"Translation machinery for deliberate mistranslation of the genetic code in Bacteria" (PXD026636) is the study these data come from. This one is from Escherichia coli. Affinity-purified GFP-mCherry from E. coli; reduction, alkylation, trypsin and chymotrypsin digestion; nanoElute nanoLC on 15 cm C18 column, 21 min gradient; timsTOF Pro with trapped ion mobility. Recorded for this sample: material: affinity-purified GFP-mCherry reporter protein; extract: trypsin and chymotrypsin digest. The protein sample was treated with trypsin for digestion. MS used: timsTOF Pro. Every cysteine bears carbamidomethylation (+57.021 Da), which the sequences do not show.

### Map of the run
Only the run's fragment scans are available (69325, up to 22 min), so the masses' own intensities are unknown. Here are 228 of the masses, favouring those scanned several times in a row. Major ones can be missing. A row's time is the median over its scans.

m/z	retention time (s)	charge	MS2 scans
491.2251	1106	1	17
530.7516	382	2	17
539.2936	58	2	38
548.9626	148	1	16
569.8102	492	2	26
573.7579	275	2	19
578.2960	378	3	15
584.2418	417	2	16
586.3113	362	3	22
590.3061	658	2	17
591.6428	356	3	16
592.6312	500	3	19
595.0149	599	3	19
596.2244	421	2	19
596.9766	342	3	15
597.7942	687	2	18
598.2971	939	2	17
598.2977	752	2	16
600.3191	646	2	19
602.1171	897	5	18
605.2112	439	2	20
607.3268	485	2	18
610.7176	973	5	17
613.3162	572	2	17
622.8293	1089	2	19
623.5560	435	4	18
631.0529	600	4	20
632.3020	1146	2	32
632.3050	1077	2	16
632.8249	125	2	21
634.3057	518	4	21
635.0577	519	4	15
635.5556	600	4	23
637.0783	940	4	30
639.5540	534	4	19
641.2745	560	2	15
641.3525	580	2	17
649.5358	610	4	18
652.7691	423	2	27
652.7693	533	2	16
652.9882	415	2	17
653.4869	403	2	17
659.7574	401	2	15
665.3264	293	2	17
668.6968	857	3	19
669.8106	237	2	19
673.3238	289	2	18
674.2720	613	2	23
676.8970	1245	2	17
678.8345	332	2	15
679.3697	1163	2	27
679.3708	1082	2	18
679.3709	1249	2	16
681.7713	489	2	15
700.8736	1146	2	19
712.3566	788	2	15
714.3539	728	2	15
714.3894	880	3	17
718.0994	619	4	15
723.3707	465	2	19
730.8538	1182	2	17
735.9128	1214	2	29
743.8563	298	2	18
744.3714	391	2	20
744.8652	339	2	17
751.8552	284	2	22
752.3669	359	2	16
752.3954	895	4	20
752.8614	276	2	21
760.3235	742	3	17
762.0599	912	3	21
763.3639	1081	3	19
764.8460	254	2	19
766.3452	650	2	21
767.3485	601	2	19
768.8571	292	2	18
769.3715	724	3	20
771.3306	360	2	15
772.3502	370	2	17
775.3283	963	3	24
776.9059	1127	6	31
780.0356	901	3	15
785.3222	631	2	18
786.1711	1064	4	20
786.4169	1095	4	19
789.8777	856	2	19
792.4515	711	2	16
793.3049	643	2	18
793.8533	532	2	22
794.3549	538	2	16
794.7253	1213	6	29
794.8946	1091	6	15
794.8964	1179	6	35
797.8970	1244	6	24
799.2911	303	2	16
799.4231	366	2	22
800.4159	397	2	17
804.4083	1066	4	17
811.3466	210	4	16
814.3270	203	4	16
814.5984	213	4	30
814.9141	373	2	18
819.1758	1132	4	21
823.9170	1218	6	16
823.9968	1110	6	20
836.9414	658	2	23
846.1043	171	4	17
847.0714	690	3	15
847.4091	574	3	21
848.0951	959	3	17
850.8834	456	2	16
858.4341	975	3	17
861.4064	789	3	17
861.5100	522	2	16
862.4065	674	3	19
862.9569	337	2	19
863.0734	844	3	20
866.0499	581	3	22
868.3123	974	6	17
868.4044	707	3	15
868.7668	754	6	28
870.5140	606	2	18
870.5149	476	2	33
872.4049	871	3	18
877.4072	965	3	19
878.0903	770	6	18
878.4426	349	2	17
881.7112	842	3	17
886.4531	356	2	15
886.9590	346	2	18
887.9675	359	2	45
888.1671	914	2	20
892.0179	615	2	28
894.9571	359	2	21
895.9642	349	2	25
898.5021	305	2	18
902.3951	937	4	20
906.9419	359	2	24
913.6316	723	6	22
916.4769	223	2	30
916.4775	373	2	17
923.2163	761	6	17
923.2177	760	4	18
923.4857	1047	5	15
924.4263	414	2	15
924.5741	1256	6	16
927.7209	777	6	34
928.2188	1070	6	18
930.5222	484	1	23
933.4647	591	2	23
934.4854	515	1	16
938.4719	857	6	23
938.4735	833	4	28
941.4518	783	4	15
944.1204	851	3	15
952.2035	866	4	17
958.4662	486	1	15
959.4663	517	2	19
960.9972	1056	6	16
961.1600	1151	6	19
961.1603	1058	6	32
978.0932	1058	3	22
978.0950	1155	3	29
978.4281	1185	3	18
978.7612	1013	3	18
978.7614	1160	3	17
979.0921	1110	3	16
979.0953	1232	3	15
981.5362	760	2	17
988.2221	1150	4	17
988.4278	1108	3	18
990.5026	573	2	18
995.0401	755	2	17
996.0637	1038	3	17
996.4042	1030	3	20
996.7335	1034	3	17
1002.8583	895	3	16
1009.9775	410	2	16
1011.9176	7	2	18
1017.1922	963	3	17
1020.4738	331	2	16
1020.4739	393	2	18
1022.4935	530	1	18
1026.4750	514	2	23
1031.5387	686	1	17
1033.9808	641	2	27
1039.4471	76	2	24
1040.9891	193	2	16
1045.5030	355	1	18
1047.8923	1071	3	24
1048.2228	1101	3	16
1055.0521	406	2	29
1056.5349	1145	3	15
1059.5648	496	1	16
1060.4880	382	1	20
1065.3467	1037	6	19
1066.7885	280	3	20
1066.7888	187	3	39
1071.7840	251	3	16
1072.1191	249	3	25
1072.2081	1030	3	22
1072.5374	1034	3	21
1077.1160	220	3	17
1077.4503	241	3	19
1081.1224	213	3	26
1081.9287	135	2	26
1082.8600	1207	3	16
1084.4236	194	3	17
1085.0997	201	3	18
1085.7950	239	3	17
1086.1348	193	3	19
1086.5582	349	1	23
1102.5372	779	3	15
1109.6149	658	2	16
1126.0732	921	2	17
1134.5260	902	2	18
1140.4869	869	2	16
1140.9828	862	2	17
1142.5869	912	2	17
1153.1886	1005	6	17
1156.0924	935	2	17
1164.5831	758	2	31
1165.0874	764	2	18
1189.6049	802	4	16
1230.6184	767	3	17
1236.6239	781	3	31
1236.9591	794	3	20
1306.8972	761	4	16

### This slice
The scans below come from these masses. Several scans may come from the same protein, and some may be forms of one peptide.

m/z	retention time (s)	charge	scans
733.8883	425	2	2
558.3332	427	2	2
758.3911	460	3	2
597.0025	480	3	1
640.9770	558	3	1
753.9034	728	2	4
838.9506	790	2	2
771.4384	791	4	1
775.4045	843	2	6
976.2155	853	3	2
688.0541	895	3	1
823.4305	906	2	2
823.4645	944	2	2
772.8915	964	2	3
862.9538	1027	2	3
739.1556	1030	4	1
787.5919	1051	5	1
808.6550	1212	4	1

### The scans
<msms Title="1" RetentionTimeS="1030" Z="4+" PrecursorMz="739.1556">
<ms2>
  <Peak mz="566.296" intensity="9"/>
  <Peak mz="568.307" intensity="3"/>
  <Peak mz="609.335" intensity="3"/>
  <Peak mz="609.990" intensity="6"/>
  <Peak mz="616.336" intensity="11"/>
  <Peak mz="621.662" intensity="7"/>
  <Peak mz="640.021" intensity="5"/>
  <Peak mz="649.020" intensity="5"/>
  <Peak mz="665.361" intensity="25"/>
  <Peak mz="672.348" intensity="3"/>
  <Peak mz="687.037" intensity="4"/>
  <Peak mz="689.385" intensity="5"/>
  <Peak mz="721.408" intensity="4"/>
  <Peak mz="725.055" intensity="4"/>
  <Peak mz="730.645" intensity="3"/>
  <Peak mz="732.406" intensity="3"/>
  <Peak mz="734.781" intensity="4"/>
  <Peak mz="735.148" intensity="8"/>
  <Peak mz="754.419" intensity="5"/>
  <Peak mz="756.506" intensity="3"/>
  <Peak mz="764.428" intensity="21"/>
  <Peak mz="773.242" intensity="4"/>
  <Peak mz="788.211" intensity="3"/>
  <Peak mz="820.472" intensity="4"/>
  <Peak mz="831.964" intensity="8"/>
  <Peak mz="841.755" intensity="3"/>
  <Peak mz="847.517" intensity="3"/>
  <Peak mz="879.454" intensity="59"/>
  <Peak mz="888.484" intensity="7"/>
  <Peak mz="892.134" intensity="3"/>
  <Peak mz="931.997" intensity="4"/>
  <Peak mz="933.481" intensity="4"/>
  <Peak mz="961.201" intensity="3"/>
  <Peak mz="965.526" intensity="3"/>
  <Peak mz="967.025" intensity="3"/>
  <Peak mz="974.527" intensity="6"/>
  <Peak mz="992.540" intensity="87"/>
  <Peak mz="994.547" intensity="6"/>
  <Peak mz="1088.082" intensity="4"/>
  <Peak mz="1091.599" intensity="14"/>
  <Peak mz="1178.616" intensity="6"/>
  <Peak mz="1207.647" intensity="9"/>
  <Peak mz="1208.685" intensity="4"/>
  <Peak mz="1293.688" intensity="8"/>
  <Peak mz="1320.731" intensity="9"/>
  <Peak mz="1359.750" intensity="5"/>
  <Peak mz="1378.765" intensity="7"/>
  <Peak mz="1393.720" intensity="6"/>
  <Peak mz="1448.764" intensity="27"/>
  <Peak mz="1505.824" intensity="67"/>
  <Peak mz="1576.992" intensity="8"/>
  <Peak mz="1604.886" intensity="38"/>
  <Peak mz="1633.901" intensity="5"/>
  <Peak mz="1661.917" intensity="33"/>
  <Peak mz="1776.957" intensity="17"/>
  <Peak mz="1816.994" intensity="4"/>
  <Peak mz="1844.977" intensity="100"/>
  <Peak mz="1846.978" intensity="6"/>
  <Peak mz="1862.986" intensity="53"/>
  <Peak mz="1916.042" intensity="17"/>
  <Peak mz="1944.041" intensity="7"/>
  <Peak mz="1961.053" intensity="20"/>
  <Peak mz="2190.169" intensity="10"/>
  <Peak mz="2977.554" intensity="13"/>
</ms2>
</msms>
Ranked matches:
1) LANKPGVHIYNLGAGVGNSVLDVVNAFSK (highly likely, 90%)
From: UDP-glucose 4-epimerase (galE, P09147)
Ions assigned: 566.30 y5; 665.36 y6; 764.43 y7; 879.45 y8; 992.54 y9; 1091.60 y10; 1448.76 y14; 1207.65 b11; 1320.73 b12; 689.39 b13++; 1505.82 b15; 1604.89 b16; 1661.92 b17; 888.48 b18++; 1862.99 b19; 932.00 b19++; 621.66 b19+++; 2190.17 b22; 974.53 y9-H2O; 1178.62 y23-NH3++; 1359.75 b13-H2O; 1844.98 b19-H2O; 1944.04 b20-H2O

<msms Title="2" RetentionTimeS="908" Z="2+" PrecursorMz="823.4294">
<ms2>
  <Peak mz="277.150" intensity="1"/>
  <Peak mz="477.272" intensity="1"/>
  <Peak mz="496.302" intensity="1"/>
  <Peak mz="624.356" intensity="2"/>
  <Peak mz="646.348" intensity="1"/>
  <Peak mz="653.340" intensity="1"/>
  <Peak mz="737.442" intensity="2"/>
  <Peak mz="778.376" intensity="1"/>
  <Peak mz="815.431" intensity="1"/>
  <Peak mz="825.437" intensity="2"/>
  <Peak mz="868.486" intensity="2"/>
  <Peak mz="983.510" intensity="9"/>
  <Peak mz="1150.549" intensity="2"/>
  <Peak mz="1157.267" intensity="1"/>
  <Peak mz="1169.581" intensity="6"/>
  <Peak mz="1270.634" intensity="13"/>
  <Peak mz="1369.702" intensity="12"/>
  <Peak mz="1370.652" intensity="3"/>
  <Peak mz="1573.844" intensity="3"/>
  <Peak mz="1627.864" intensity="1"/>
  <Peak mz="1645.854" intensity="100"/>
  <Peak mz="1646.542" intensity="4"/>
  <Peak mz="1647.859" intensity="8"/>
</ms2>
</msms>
Ranked matches:
1) YIVTWDMLQIHAR (almost certain, 99%)
From: Xanthine-guanine phosphoribosyltransferase (gpt, P0A9M6)
Ions assigned: 496.30 y4; 624.36 y5; 737.44 y6; 868.49 y7; 983.51 y8; 1169.58 y9; 1270.63 y10; 1369.70 y11; 277.15 b2; 477.27 b4; 778.38 b6; 1150.55 b9; 1645.85 p

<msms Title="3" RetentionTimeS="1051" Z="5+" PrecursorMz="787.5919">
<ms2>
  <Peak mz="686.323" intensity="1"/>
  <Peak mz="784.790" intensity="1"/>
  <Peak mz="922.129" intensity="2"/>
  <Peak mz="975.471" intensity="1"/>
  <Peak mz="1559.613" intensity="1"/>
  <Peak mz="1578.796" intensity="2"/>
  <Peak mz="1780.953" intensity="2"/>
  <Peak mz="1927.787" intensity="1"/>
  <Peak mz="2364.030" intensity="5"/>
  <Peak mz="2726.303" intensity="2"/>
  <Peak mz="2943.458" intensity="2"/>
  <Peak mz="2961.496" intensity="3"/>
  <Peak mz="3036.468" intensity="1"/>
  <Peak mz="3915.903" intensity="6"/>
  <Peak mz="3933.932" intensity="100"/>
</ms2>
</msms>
Ranked matches:
1) RLPELMSLLRDDDILILTADHGCDPTWTGTDHTR (about even, 60%)
From: Phosphopentomutase (deoB, P0A6K8), if the peptide is right
Ions assigned: 686.32 y6; 1927.79 y17; 1780.95 b15; 2961.50 b26; 2943.46 b26-H2O; 3933.93 p

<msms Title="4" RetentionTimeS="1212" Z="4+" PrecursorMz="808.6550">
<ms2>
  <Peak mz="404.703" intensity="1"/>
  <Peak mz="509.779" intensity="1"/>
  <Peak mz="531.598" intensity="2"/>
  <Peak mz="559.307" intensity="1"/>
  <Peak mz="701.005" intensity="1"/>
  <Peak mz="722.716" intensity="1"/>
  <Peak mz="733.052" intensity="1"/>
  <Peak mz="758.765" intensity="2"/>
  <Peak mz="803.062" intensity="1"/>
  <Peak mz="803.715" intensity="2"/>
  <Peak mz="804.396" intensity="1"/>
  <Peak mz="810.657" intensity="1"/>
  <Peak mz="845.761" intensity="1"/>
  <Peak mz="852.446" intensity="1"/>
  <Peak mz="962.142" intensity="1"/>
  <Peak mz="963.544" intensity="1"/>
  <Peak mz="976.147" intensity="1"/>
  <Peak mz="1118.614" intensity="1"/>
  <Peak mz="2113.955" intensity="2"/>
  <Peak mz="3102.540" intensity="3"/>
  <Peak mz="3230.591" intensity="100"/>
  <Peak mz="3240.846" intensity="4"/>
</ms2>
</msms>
Ranked matches: none found

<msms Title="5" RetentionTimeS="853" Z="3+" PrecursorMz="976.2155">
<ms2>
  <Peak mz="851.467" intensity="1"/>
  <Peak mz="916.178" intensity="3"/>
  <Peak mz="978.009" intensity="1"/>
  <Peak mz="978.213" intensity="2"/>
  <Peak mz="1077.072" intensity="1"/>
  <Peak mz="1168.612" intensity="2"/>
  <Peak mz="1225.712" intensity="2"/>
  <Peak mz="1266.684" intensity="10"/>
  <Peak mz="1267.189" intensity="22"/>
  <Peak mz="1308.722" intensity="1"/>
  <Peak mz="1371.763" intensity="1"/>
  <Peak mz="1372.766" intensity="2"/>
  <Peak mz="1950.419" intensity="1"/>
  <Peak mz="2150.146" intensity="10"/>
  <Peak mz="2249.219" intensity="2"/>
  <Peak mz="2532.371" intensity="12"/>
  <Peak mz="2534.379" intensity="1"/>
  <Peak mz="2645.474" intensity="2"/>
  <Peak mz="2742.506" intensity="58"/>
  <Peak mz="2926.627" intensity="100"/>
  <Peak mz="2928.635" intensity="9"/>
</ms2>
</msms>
Ranked matches:
1) ALPLPVSVPSHCALMKPAADKLAVELAK (highly likely, 90%)
From: Malonyl CoA-acyl carrier protein transacylase (fabD, Q8X8I7)
Ions assigned: 1225.71 y12; 2150.15 y20; 2249.22 y21; 1168.61 y22++; 2532.37 y24; 1266.68 y24++; 2645.47 y25; 2742.51 y26; 1371.76 y26++; 851.47 b16++; 2926.63 p; 1267.19 y24++ 13C

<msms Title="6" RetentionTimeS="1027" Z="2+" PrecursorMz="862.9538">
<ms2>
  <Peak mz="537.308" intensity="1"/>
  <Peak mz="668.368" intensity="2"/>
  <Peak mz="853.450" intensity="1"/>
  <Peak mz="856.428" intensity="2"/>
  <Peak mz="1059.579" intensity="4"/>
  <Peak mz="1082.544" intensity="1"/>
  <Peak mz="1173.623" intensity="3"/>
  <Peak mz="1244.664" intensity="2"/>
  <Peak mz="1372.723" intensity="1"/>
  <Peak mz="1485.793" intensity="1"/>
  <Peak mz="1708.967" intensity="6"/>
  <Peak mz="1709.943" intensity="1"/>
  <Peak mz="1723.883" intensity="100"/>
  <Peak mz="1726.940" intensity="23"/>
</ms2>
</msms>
Ranked matches:
1) ATGLDALFDATIKEMK as its M+1 isotope (about even, 55%)
From: Phosphopentomutase (deoB, P0A6K8), if the peptide is right
Ions assigned: 1082.54 y9; 853.45 p-H2O++; 1723.88 p

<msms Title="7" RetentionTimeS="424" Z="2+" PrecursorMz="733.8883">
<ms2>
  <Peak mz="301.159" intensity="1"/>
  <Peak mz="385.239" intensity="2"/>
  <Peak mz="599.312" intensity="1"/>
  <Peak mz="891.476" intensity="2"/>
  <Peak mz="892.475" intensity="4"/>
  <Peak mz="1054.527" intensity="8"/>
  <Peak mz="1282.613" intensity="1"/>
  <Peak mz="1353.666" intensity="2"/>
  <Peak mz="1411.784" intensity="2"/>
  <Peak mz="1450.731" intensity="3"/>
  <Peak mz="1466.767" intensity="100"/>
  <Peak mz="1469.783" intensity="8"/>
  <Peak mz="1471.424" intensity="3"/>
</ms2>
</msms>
Ranked matches:
1) IADIYANCGITKK (highly likely, 90%)
From: Phosphopentomutase (deoB, P0A6K8)
Ions assigned: 891.48 y8; 1054.53 y9; 1353.67 y12; 1466.77 p

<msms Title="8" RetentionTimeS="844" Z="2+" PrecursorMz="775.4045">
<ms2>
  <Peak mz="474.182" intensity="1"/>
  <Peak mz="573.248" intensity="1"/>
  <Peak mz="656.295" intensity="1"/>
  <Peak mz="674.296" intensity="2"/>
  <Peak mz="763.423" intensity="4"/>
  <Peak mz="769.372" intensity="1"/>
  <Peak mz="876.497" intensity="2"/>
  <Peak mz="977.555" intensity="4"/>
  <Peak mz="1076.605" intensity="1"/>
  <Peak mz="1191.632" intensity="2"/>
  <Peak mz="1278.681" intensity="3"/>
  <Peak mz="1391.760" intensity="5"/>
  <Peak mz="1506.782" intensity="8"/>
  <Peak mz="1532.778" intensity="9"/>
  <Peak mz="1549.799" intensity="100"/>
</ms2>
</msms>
Ranked matches:
1) [+43.0058]-DLSDVTLGQFAGKR (highly likely, 85%)
From: Thiol peroxidase (tpx, P0A864)
Ions assigned: 763.42 y7; 876.50 y8; 977.56 y9; 1076.61 y10; 1191.63 y11; 1278.68 y12; 1391.76 y13; 474.18 b4; 573.25 b5; 674.30 b6; 656.30 b6-H2O; 769.37 b7-H2O; 1549.80 p

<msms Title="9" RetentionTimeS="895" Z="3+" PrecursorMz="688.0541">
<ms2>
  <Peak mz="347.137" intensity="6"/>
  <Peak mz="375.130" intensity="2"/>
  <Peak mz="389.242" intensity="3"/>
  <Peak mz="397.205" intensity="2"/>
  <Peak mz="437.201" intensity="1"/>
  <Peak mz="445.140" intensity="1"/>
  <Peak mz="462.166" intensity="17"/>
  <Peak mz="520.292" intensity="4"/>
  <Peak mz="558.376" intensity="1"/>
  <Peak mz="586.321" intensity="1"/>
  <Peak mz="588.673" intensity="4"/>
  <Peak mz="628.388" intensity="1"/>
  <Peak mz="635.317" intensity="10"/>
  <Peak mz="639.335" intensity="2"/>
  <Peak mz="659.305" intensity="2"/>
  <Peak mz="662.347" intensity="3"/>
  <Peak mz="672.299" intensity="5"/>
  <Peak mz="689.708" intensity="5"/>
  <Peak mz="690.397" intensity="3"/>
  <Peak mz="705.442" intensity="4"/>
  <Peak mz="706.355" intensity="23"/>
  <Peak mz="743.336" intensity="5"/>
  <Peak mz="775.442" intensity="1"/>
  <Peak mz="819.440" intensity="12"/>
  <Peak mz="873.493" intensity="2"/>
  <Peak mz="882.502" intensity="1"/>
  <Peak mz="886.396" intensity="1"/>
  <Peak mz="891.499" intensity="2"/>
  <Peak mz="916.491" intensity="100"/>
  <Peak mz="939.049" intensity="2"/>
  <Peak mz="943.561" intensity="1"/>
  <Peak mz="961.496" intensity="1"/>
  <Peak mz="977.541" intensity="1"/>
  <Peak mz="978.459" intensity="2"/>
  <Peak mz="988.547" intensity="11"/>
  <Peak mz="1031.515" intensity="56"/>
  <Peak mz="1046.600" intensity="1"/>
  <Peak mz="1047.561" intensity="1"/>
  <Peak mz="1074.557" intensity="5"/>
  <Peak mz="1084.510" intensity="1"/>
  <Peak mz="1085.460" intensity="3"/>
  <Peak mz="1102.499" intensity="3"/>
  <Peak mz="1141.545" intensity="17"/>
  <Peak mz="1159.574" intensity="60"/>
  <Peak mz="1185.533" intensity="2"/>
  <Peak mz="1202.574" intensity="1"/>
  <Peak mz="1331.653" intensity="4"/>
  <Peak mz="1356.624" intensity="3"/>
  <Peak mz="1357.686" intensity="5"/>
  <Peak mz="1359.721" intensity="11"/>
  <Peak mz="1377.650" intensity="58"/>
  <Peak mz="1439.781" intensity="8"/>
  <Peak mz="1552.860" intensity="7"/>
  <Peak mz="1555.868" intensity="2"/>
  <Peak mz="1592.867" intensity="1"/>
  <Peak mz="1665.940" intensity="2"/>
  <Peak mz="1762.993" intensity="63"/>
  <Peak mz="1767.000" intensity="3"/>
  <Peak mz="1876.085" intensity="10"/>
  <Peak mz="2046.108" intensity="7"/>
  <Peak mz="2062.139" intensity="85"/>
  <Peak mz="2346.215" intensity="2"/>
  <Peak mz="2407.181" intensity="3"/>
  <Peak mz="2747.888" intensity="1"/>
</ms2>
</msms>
Ranked matches:
1) ADLPLLSHNLPADFAALRK (almost certain, 99%)
From: Threonine synthase (thrC, P00934)
Ions assigned: 558.38 y5; 705.44 y6; 891.50 y8; 988.55 y9; 1439.78 y13; 1552.86 y14; 1665.94 y15; 1762.99 y16; 1876.09 y17; 397.21 b4; 961.50 b9; 586.32 b11++; 1357.69 b13; 873.49 y8-H2O; 2062.14 p

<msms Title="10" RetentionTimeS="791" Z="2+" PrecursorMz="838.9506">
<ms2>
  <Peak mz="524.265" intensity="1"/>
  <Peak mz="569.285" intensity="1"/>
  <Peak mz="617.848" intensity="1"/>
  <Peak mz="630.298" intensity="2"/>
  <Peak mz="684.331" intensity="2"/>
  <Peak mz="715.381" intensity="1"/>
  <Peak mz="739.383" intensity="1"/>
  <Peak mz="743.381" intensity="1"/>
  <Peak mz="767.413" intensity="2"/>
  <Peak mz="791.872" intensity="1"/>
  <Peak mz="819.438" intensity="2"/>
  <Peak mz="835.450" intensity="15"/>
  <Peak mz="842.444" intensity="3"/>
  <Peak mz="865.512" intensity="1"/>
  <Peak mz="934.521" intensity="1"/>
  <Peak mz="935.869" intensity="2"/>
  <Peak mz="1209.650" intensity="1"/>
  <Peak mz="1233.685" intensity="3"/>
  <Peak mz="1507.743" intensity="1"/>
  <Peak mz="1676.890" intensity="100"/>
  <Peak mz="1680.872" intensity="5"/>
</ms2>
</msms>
Ranked matches:
1) SQLDWLVPHQANLR (highly likely, 90%)
From: Beta-ketoacyl-[acyl-carrier-protein] synthase III (fabH, P0A6R2)
Ions assigned: 835.45 y7; 934.52 y8; 1233.69 y10; 630.30 b5; 743.38 b6; 842.44 b7; 715.38 a6; 1676.89 p

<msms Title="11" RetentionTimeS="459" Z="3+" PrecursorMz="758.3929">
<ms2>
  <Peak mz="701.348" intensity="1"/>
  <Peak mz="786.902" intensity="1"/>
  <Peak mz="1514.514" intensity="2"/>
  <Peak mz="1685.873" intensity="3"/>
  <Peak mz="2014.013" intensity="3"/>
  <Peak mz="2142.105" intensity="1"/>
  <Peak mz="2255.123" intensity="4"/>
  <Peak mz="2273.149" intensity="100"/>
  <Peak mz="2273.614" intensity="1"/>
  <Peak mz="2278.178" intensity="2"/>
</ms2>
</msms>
Ranked matches:
1) MKNDVISPEFDENGRPLRR (about even, 60%)
From: tRNA (guanine-N(7)-)-methyltransferase (trmB, P0A8I6), if the peptide is right
Ions assigned: 786.90 y13++; 1685.87 y14; 2014.01 y17; 2142.11 y18; 2273.15 p

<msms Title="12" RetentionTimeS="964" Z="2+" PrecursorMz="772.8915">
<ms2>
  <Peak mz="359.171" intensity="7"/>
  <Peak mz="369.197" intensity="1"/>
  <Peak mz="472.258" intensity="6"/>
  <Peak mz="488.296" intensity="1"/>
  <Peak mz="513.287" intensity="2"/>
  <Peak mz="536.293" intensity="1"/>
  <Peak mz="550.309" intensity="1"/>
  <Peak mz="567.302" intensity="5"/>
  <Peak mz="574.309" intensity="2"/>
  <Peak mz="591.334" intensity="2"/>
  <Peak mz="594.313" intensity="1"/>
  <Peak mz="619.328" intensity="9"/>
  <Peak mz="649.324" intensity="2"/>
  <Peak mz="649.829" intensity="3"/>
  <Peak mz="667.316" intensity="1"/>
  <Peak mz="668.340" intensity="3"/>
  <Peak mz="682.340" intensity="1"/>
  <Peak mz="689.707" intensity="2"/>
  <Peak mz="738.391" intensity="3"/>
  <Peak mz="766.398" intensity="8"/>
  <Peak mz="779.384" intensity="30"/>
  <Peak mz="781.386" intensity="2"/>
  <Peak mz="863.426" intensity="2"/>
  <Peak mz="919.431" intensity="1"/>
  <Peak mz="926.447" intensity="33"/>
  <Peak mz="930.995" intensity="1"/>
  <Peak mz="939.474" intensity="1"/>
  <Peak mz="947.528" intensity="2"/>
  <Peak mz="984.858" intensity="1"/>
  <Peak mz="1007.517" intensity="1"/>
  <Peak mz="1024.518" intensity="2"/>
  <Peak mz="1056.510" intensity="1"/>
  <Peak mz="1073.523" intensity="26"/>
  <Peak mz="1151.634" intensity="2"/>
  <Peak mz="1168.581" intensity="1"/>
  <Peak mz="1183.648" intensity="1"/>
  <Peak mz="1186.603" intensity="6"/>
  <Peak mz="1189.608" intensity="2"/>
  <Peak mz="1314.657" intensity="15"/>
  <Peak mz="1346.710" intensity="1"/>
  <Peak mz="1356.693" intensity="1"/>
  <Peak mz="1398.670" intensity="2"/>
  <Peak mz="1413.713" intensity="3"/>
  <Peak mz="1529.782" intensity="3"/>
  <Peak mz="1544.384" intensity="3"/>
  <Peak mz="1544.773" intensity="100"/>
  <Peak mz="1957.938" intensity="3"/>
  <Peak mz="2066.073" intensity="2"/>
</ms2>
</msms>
Ranked matches:
1) MVQLFFPDPWHK (almost certain, 99%)
From: tRNA (guanine-N(7)-)-methyltransferase (trmB, P0A8I6)
Ions assigned: 567.30 y4; 682.34 y5; 779.38 y6; 926.45 y7; 1073.52 y8; 1186.60 y9; 1314.66 y10; 1413.71 y11; 359.17 b3; 472.26 b4; 619.33 b5; 766.40 b6; 1398.67 b11; 1056.51 y8-NH3; 1168.58 y9-H2O; 649.32 y10-NH3++; 591.33 a5; 1544.77 p; 649.83 y10-NH3++ 13C

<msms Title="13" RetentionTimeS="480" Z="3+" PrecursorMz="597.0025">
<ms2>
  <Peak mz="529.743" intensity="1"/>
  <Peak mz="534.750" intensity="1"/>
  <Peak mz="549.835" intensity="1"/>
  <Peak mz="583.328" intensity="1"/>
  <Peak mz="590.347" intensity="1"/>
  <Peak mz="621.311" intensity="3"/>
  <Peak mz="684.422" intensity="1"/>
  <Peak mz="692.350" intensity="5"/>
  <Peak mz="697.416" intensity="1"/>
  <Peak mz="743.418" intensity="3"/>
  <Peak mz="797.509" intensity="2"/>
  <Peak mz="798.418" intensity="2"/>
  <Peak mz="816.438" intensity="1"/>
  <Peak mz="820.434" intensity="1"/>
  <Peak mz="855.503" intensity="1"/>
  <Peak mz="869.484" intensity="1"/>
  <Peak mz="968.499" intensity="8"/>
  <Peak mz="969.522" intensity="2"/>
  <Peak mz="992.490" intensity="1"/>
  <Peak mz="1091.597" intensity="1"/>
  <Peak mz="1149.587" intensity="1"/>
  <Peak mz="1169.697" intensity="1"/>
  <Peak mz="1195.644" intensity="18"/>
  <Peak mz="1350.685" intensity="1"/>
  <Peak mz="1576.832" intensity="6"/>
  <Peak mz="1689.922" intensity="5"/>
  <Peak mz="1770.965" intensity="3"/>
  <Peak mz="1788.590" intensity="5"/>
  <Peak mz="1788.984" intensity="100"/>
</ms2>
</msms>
Ranked matches:
1) VIARPFIGDKAGNFQR (highly likely, 90%)
From: Phosphopentomutase (deoB, P0A6K8)
Ions assigned: 621.31 y5; 692.35 y6; 820.43 y7; 992.49 y9; 1576.83 y14; 1689.92 y15; 684.42 b6; 797.51 b7; 1788.98 p

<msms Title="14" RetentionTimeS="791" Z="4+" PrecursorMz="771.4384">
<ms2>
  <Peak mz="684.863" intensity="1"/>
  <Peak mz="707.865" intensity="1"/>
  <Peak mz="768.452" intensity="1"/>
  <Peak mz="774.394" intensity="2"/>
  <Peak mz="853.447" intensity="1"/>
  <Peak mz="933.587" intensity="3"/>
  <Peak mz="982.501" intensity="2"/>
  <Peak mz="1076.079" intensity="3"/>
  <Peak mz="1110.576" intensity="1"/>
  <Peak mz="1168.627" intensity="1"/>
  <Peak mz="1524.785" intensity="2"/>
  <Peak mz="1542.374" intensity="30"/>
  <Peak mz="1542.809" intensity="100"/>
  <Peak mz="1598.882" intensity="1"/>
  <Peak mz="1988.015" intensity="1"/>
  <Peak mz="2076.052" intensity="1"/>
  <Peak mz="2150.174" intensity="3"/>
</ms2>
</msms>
Ranked matches:
1) RALPLPVSVPSHCALMKPAADKLAVELAK (about even, 60%)
From: Malonyl CoA-acyl carrier protein transacylase (fabD, Q8X8I7), if the peptide is right
Ions assigned: 2150.17 y20; 1168.63 y22++; 933.59 b9; 1598.88 b15

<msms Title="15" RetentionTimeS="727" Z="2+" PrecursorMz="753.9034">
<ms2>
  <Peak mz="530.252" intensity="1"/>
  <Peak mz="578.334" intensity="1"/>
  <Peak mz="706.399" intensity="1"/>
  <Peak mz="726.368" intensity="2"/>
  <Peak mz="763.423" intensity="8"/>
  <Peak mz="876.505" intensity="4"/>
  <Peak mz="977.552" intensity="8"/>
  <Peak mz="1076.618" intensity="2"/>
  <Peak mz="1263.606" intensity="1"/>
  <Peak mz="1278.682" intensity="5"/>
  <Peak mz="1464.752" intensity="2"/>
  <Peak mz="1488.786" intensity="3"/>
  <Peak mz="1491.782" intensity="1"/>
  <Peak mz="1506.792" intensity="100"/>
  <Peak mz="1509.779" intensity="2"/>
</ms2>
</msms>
Against scan 8, the neutral mass is about 43.00 Da lighter. Recurring here: scan 8's y7, y8, y9, y10 and y12. Shifted by that mass: that scan's b5 to 530.25.
Ranked matches:
1) DLSDVTLGQFAGKR (almost certain, 99%)
From: Thiol peroxidase (tpx, P0A864)
Ions assigned: 578.33 y5; 706.40 y6; 763.42 y7; 876.51 y8; 977.55 y9; 1076.62 y10; 1278.68 y12; 530.25 b5; 726.37 b7-H2O; 1506.79 p

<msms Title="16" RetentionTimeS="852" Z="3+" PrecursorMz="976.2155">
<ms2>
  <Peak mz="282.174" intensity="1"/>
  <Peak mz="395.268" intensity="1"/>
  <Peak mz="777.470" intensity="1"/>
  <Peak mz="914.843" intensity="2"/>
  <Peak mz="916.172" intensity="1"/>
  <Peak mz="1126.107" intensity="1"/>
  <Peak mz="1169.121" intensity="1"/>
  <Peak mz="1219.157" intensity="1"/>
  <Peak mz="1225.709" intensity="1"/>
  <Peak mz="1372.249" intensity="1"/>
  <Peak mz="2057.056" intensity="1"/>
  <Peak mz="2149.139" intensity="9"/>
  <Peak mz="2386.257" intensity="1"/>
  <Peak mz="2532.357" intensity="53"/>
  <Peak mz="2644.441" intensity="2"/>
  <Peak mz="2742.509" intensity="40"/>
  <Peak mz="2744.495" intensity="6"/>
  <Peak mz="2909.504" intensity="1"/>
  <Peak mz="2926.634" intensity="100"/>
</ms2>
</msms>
Same precursor as scan 5 and at about the same time. The peaks in common include that scan's y12, y24 and y26.
Ranked matches:
1) ALPLPVSVPSHCALMKPAADKLAVELAK (about even, 60%)
From: Malonyl CoA-acyl carrier protein transacylase (fabD, Q8X8I7), if the peptide is right
Ions assigned: 1225.71 y12; 2532.36 y24; 2742.51 y26; 914.84 y26+++; 395.27 b4; 2926.63 p

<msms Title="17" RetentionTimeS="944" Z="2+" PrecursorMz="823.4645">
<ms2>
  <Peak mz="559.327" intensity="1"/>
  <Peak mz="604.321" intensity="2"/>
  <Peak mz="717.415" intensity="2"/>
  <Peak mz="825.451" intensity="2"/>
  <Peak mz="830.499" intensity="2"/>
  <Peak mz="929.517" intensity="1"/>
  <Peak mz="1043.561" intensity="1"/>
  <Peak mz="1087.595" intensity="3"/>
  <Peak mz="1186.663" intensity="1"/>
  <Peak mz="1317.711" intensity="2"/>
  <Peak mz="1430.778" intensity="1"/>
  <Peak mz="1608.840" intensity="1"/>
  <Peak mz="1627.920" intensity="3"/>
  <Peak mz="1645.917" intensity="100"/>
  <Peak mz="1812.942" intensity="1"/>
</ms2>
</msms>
Ranked matches:
1) SKLMVEQILTDLQK (highly likely, 90%)
From: UDP-glucose 4-epimerase (galE, P09147)
Ions assigned: 604.32 y5; 717.42 y6; 830.50 y7; 1087.60 y9; 1186.66 y10; 1317.71 y11; 1430.78 y12; 559.33 b5; 929.52 b8; 1645.92 p

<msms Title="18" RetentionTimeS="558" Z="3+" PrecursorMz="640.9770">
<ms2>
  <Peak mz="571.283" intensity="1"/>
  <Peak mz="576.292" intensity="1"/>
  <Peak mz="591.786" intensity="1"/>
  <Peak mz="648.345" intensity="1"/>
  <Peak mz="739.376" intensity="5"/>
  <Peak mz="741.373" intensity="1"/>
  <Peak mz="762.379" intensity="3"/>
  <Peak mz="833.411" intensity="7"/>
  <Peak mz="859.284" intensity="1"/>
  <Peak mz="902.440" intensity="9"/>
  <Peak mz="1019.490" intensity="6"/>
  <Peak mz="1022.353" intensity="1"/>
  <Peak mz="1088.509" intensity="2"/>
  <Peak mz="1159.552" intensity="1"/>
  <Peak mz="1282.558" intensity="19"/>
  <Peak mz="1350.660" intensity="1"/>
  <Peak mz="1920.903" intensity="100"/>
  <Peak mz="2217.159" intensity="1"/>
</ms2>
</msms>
Ranked matches:
1) REGDLPAYWADASKADR (highly likely, 90%)
From: UDP-glucose 4-epimerase (galE, P09147)
Ions assigned: 762.38 y7; 833.41 y8; 1019.49 y9; 591.79 y10++; 1350.66 y12; 571.28 b5; 739.38 b7; 902.44 b8; 1088.51 b9; 1159.55 b10

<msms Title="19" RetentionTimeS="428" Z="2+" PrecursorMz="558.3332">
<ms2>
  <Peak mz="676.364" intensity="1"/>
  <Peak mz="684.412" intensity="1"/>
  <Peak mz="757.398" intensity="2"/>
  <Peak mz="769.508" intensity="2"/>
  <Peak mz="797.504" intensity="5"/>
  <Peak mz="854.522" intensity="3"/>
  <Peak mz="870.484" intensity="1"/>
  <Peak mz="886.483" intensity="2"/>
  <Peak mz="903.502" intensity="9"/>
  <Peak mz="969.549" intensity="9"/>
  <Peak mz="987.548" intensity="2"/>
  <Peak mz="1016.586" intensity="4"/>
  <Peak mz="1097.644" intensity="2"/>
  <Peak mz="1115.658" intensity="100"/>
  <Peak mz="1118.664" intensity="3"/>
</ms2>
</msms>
Relative to scan 13, the neutral mass is about 673.33 Da lighter. Shared peaks include that scan's b6 and b7. Shifted by that mass: scan 13's y14 to 903.50 (y8 here), y15 to 1016.59 (y9 here).
Ranked matches:
1) VIARPFIGDK (almost certain, 99%)
From: Phosphopentomutase (deoB, P0A6K8)
Ions assigned: 676.36 y6; 903.50 y8; 1016.59 y9; 684.41 b6; 797.50 b7; 854.52 b8; 969.55 b9; 886.48 y8-NH3; 769.51 a7; 1115.66 p

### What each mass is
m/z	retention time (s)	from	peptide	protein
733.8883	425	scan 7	IADIYANCGITKK	deoB
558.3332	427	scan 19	VIARPFIGDK	deoB
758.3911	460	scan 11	MKNDVISPEFDENGRPLRR (uncertain)	trmB, if the peptide is right
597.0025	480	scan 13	VIARPFIGDKAGNFQR	deoB
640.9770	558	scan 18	REGDLPAYWADASKADR	galE
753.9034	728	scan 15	DLSDVTLGQFAGKR	tpx
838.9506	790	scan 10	SQLDWLVPHQANLR	fabH
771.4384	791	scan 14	RALPLPVSVPSHCALMKPAADKLAVELAK (uncertain)	fabD, if the peptide is right
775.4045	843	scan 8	[+43.0058]-DLSDVTLGQFAGKR	tpx
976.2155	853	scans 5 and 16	ALPLPVSVPSHCALMKPAADKLAVELAK	fabD
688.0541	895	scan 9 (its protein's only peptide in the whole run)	ADLPLLSHNLPADFAALRK	thrC (rests on one peptide)
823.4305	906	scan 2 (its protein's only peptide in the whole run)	YIVTWDMLQIHAR	gpt (rests on one peptide)
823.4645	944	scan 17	SKLMVEQILTDLQK	galE
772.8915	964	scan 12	MVQLFFPDPWHK	trmB
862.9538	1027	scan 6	ATGLDALFDATIKEMK as its M+1 isotope (uncertain)	deoB, if the peptide is right
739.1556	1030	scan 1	LANKPGVHIYNLGAGVGNSVLDVVNAFSK	galE
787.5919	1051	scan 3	RLPELMSLLRDDDILILTADHGCDPTWTGTDHTR (uncertain)	deoB, if the peptide is right
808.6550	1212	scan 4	not assigned	-

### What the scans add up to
- Scans 1, 17 and 18: 3 peptides of UDP-glucose 4-epimerase (galE, P09147). These scans cover residues 152-165, 250-278 and 292-308 of its 338 residues.
- Scans 7, 13 and 19: 3 peptides of Phosphopentomutase (deoB, P0A6K8). These scans cover residues 211-226 and 260-272 of its 407 residues. Scans 3 and 6 may belong here too.